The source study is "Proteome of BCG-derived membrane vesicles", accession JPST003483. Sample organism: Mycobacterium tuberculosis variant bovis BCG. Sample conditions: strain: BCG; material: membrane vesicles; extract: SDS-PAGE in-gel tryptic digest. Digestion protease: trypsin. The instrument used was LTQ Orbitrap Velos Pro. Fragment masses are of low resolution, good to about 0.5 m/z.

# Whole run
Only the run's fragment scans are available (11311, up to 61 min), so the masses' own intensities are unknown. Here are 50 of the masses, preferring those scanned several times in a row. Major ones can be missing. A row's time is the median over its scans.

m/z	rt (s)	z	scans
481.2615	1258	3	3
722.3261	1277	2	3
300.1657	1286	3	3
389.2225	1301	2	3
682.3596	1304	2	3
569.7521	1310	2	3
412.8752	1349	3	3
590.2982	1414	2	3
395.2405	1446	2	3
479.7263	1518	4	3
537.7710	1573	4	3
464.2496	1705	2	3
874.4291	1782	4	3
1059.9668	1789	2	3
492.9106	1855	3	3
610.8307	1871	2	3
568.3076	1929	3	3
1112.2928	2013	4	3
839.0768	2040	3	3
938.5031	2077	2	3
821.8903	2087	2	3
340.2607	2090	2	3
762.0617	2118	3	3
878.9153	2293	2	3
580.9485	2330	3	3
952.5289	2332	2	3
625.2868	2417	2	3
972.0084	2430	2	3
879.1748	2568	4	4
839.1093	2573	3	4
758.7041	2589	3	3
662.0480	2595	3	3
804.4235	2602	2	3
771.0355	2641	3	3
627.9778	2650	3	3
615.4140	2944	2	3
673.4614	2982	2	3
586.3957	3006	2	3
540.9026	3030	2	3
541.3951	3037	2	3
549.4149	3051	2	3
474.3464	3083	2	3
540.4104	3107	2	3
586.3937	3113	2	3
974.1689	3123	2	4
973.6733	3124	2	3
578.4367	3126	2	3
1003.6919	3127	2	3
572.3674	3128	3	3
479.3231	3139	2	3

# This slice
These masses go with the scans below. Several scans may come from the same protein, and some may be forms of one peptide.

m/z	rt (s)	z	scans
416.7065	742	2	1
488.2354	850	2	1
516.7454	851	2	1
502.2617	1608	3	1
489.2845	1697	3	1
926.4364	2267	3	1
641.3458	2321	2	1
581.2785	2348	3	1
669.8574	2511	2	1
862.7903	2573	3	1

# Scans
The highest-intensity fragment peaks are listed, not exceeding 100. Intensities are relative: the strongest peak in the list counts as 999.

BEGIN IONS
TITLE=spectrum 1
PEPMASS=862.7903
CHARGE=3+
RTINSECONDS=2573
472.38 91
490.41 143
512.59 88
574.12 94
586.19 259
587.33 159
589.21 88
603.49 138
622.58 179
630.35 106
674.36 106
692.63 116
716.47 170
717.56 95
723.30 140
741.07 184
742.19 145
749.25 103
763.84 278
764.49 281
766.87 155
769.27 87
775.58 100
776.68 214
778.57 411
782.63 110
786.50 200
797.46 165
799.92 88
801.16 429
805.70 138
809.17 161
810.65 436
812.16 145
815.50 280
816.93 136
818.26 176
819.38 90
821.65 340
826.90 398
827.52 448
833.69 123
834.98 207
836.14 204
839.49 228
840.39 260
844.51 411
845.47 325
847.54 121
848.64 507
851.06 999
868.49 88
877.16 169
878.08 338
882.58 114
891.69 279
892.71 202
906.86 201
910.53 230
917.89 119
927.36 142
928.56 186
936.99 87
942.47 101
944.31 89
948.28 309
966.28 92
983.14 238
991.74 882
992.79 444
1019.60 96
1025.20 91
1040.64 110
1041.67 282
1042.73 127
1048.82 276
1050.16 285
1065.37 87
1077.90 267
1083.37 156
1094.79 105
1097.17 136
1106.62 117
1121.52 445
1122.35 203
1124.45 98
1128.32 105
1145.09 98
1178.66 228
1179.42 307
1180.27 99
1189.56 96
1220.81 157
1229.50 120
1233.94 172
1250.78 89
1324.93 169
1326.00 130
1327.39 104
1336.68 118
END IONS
Match: QTDSGDSLETARPADLLVLLDSLR selected as M+1, probability 85% / another sequence or form, probability 15%
Fragment annotation:
490.41: y4
603.49: y5
716.47: y6
717.56: y6+i
741.07: y13(2+)
776.68: y14(2+)
815.50: y7
826.90: y15(2+)
891.69: y16(2+)
928.56: y8
948.28: y17(2+)
991.74: y18(2+)
1041.67: y9
1042.73: y9+i
1077.90: y20(2+)
1121.52: y21(2+)
1178.66: y22(2+)
1324.93: y12
1326.00: y12+i

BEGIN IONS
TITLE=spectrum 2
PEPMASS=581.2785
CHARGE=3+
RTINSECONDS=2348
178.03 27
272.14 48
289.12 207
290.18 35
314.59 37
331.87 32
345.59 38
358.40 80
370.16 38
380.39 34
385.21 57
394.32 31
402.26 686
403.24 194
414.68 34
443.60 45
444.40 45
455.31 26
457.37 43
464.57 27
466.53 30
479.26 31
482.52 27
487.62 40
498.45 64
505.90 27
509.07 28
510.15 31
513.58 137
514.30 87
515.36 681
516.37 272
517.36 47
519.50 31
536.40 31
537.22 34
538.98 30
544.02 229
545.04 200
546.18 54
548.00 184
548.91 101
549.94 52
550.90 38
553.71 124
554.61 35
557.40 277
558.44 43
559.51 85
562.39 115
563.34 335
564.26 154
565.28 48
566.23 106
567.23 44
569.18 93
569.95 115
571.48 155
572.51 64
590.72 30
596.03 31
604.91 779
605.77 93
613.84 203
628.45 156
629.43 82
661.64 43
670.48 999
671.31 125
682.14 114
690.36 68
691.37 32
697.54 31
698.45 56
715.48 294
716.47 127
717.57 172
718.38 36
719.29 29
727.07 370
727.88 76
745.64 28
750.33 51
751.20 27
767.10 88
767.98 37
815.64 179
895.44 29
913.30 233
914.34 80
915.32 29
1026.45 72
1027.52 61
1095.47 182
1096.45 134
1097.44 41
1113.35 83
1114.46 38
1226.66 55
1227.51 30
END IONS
Match: unassigned

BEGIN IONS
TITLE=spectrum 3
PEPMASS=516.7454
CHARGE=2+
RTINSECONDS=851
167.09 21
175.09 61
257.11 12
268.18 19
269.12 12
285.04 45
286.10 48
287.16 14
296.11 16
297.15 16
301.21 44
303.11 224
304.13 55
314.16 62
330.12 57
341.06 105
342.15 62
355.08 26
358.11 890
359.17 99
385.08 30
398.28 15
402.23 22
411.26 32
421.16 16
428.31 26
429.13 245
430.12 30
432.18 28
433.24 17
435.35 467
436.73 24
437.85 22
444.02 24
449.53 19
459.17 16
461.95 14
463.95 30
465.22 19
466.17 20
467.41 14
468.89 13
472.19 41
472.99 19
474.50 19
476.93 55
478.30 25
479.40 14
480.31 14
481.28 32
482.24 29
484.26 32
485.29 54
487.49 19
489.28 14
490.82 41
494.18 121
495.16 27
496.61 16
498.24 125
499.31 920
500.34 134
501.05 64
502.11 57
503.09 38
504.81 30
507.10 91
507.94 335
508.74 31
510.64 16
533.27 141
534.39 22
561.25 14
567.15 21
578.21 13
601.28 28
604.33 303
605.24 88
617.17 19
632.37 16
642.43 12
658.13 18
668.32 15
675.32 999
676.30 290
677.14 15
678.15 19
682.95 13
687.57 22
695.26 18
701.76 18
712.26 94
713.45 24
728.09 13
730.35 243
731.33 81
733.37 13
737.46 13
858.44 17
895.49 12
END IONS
Match: YH(cam)AATEQR, probability 85% / (cam)-YHAATEQR, probability 5%
Fragment annotation for the first candidate:
175.09: y1
286.10: y2-NH3
303.11: y2
330.12: a2
341.06: b2-NH3
358.11: b2
359.17: b2+i
411.26: b3-H2O
429.13: b3
430.12: b3+i
432.18: y3
435.35: y7(2+)
472.19: a4
507.94: p-H2O(2+)
533.27: y4
534.39: y4+i
601.28: b5
604.33: y5
605.24: y5+i
675.32: y6
676.30: y6+i
712.26: b6-H2O
713.45: b6-H2O+i
730.35: b6
731.33: b6+i

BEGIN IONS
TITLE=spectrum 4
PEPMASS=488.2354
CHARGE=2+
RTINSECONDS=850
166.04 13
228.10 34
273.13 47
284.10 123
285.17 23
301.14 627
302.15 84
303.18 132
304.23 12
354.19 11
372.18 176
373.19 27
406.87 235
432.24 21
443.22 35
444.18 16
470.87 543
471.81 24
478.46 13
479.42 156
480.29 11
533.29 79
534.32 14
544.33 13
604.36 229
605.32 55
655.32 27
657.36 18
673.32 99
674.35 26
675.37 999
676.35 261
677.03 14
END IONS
Compared with scan 3, the neutral mass is about 57.02 Da lighter. Recurring here: that scan's y2, y3, y4, y5 and y6. Moved by the same mass, divided by the ion's charge: scan 3's b2 to 301.14, b3 to 372.18, b6 to 673.32, y7(2+) to 406.87.
Match: YHAATEQR, probability 99%
Fragment annotation:
273.13: a2
284.10: b2-NH3
301.14: b2
303.18: y2
354.19: b3-H2O
372.18: b3
373.19: b3+i
406.87: y7(2+)
432.24: y3
443.22: b4
479.42: p-H2O(2+)
533.29: y4
534.32: y4+i
604.36: y5
605.32: y5+i
655.32: b6-H2O
657.36: y6-H2O
673.32: b6
674.35: b6+i
675.37: y6
676.35: y6+i

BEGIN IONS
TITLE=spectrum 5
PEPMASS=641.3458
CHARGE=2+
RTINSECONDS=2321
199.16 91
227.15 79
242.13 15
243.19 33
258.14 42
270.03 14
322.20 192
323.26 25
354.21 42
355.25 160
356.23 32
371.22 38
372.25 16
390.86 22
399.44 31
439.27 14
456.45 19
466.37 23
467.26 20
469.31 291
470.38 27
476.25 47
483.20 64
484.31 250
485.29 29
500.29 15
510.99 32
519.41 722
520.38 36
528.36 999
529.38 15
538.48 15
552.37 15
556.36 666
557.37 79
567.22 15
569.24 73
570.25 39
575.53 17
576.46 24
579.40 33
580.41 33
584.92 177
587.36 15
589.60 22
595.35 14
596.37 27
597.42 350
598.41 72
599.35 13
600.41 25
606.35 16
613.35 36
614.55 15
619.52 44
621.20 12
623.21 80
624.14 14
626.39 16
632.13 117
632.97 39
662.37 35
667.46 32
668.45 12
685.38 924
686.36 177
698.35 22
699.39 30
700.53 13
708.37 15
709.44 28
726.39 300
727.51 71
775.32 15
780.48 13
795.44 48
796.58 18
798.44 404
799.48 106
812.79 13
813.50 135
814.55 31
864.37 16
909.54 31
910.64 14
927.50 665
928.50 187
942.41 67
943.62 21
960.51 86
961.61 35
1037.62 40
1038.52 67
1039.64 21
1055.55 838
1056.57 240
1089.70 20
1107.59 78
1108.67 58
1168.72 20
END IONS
Match: IIQELESFFR, probability 99%
Fragment annotation:
199.16: a2
227.15: b2
322.20: y2
355.25: b3
356.23: b3+i
466.37: b4-H2O
469.31: y3
470.38: y3+i
484.31: b4
485.29: b4+i
519.41: y8-H2O(2+)
528.36: y8(2+)
556.36: y4
557.37: y4+i
579.40: b5-H2O
584.92: y9(2+)
597.42: b5
598.41: b5+i
632.13: p-H2O(2+)
685.38: y5
686.36: y5+i
709.44: b6-NH3
726.39: b6
727.51: b6+i
795.44: b7-H2O
796.58: b7-H2O+i
798.44: y6
799.48: y6+i
813.50: b7
814.55: b7+i
909.54: y7-H2O
910.64: y7-H2O+i
927.50: y7
928.50: y7+i
960.51: b8
961.61: b8+i
1037.62: y8-H2O
1038.52: y8-NH3
1039.64: y8-NH3+i
1055.55: y8
1056.57: y8+i
1107.59: b9
1108.67: b9+i
1168.72: y9

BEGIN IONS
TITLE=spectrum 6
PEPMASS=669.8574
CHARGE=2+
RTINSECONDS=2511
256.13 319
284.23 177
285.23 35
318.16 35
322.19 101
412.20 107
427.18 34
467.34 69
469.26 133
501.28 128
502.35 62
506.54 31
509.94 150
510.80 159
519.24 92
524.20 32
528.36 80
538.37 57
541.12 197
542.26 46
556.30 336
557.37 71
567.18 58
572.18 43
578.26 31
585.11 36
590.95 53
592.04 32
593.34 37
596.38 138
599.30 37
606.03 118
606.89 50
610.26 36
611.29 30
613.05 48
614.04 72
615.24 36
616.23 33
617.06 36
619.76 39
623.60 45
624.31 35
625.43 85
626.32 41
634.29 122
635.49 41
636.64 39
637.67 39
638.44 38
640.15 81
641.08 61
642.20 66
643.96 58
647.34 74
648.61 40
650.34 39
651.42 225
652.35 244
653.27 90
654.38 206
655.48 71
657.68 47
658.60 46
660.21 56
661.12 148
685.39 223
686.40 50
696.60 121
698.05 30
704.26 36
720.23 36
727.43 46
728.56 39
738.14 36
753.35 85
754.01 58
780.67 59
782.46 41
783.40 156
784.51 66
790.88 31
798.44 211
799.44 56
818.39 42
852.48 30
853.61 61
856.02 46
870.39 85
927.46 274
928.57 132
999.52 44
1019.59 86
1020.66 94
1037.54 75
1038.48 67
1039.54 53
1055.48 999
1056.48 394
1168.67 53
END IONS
Relative to scan 5, this peptide measures about 57.02 Da heavier. Recurring here: scan 5's y2, y3, y4, y5, y6, y7, y8 and y9. Moved by the same mass: that scan's b2 to 284.23, b3 to 412.20, b5 to 654.38, b6 to 783.40, b7 to 870.39.
Match: (cam)-IIQELESFFR, probability 80% / another sequence or form, probability 20%
Fragment annotation:
256.13: a2
284.23: b2
322.19: y2
412.20: b3
469.26: y3
519.24: y8-H2O(2+)
524.20: b4-NH3
538.37: y4-H2O
556.30: y4
557.37: y4+i
654.38: b5
655.48: b5+i
661.12: p-H2O(2+)
685.39: y5
686.40: y5+i
783.40: b6
784.51: b6+i
798.44: y6
799.44: y6+i
852.48: b7-H2O
870.39: b7
927.46: y7
928.57: y7+i
999.52: b8-H2O
1037.54: y8-H2O
1055.48: y8
1056.48: y8+i
1168.67: y9

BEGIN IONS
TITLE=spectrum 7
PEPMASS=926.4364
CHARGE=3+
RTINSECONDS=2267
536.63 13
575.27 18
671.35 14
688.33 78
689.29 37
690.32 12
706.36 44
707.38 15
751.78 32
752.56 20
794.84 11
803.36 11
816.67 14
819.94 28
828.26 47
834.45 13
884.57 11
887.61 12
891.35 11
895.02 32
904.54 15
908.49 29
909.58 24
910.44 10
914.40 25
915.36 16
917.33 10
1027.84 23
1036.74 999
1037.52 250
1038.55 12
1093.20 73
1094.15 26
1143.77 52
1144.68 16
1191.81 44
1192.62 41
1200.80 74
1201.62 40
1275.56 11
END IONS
Match: DYVNTIPTELEPWFPGDEDVERR, probability 90%
Fragment annotation:
688.33: b6-H2O
706.36: b6
707.38: b6+i
751.78: y12(2+)
1036.74: y17(2+)
1093.20: y18(2+)
1143.77: y19(2+)
1191.81: y20-H2O(2+)
1200.80: y20(2+)

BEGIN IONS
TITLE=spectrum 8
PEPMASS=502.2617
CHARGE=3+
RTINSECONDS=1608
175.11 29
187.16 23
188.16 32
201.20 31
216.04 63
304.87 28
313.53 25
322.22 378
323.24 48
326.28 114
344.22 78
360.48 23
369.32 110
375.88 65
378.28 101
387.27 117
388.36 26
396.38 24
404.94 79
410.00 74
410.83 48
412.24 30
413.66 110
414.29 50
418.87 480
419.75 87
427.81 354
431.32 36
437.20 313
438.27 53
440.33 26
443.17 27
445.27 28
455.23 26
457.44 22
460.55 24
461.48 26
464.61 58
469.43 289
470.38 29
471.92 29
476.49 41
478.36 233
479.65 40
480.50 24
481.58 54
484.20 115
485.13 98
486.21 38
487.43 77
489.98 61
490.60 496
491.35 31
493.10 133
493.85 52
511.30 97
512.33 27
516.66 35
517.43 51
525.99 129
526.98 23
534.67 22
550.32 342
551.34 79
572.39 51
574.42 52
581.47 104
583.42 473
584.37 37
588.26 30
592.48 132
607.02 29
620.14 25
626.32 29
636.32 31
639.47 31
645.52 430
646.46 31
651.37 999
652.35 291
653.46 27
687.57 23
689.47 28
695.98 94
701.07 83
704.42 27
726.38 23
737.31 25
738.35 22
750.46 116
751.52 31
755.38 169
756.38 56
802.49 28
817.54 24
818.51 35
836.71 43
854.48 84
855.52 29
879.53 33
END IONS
Match: NTKPGQEVTIDFR, probability 99%
Fragment annotation:
175.11: y1
188.16: a2
216.04: b2
322.22: y2
326.28: y5(2+) or b3-H2O
344.22: b3
369.32: b7-H2O(2+)
378.28: b7(2+)
418.87: b8-H2O(2+)
427.81: b8(2+)
437.20: y3
438.27: y3+i
469.43: b9-H2O(2+)
478.36: b9(2+)
525.99: b10-H2O(2+)
550.32: y4
551.34: y4+i
581.47: y10(2+)
583.42: b11-H2O(2+)
592.48: b11(2+)
626.32: b6
645.52: y11(2+)
651.37: y5
652.35: y5+i
695.98: y12(2+)
750.46: y6
751.52: y6+i
755.38: b7
756.38: b7+i
854.48: b8
855.52: b8+i
879.53: y7

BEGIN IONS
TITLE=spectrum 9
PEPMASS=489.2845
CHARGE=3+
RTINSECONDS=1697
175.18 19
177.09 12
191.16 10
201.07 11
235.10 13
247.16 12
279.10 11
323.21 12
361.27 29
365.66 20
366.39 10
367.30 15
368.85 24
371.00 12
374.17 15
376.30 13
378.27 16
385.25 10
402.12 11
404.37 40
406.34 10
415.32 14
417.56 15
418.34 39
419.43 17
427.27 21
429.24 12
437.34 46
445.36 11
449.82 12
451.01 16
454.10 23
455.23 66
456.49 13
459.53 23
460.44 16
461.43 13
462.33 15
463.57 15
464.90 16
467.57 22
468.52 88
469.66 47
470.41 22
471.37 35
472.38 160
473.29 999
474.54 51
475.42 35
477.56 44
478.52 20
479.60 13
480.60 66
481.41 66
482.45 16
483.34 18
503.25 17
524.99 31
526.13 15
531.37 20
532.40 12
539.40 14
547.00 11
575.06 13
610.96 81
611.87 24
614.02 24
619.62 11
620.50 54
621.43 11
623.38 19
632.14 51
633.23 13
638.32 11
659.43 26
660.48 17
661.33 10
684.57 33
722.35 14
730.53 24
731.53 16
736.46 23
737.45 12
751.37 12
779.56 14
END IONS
Match: KNEPPGIAQITLGK, probability 90%
Fragment annotation:
368.85: b7(2+)
404.37: b8(2+)
418.34: y4
468.52: b9(2+)
524.99: b10(2+)
531.37: y5
632.14: b12(2+)
659.43: y6
730.53: y7
736.46: b7
737.45: b7+i

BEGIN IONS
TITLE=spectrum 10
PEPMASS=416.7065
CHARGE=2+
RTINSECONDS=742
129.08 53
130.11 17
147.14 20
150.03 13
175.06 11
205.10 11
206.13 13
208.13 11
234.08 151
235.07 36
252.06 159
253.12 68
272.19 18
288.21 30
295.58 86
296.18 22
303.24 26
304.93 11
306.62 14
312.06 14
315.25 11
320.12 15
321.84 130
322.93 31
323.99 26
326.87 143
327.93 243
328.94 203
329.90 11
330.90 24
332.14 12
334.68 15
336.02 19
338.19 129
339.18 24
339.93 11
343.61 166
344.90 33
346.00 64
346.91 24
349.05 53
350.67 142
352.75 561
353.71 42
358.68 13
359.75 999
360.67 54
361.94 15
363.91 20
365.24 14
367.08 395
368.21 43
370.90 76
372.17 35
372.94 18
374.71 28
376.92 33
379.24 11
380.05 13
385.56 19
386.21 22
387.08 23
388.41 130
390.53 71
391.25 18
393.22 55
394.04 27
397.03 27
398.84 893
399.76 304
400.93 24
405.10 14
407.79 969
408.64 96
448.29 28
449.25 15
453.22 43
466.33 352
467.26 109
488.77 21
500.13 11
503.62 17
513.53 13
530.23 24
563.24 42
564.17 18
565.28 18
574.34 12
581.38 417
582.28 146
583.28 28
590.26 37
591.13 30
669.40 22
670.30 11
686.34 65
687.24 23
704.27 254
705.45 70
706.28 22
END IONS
Match: GGHDYRK, probability 99%
Fragment annotation:
129.08: y1-H2O
234.08: b3-H2O
252.06: b3
303.24: y2
343.61: b6(2+)
349.05: b4-H2O
359.75: y5(2+)
367.08: b4
368.21: b4+i
388.41: y6(2+)
407.79: p-H2O(2+)
448.29: y3-H2O
466.33: y3
467.26: y3+i
530.23: b5
563.24: y4-H2O
564.17: y4-H2O+i
581.38: y4
582.28: y4+i
686.34: b6
687.24: b6+i

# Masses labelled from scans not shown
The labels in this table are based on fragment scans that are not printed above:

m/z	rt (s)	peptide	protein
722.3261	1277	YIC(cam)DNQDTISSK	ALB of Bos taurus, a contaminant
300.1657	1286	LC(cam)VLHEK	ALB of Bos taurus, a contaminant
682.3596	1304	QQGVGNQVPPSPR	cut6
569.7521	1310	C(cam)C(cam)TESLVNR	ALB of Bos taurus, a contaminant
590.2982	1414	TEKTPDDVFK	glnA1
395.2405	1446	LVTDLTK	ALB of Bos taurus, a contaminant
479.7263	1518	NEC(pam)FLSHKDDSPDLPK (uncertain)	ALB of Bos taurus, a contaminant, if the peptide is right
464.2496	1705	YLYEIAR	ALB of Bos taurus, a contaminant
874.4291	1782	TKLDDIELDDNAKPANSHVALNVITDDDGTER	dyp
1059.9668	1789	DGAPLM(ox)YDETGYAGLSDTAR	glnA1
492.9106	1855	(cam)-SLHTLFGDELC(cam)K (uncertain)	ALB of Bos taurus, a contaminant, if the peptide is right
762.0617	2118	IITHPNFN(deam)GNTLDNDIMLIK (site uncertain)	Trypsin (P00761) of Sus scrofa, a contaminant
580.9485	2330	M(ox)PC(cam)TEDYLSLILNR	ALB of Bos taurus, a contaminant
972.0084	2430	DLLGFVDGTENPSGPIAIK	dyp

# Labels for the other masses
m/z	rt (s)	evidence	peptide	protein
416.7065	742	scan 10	GGHDYRK	aceE
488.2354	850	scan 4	YHAATEQR	aceE
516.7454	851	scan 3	YH(cam)AATEQR (site uncertain)	aceE
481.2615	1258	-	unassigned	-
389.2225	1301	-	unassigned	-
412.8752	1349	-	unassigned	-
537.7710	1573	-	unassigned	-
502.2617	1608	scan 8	NTKPGQEVTIDFR	ylbL
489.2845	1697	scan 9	KNEPPGIAQITLGK	ylbL
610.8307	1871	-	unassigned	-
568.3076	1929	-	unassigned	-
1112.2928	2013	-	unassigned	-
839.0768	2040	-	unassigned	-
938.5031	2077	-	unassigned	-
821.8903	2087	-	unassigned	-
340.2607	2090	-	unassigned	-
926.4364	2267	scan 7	DYVNTIPTELEPWFPGDEDVERR	aceE
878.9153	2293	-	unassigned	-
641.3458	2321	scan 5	IIQELESFFR	aceE
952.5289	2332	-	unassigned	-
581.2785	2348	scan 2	unassigned	-
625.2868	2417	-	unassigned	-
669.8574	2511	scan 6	(cam)-IIQELESFFR (uncertain)	aceE, if the peptide is right
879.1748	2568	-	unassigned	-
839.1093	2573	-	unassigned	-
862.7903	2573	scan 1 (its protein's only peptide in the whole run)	QTDSGDSLETARPADLLVLLDSLR selected as M+1	Rv1825 (rests on one peptide)
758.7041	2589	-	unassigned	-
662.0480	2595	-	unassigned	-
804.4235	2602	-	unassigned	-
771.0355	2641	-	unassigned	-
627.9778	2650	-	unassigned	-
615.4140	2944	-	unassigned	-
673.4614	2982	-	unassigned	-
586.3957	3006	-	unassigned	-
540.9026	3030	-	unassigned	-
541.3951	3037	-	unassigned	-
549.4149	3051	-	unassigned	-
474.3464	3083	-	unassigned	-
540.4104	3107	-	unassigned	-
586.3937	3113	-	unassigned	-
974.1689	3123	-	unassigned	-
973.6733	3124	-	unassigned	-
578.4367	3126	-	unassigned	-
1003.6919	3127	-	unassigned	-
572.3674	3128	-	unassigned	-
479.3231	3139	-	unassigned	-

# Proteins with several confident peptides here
- Scans 3, 4, 5, 7 and 10: 4 peptides of Pyruvate dehydrogenase E1 component (aceE, P9WIS9). These scans cover residues 86-108, 304-313, 392-398 and 751-758 of its 930 residues. Scan 6 may belong here too.
- Scans 8 and 9: 2 peptides of endopeptidase La (ylbL, A0A916P6Q0). These scans cover residues 177-189 and 191-204 of its 363 residues.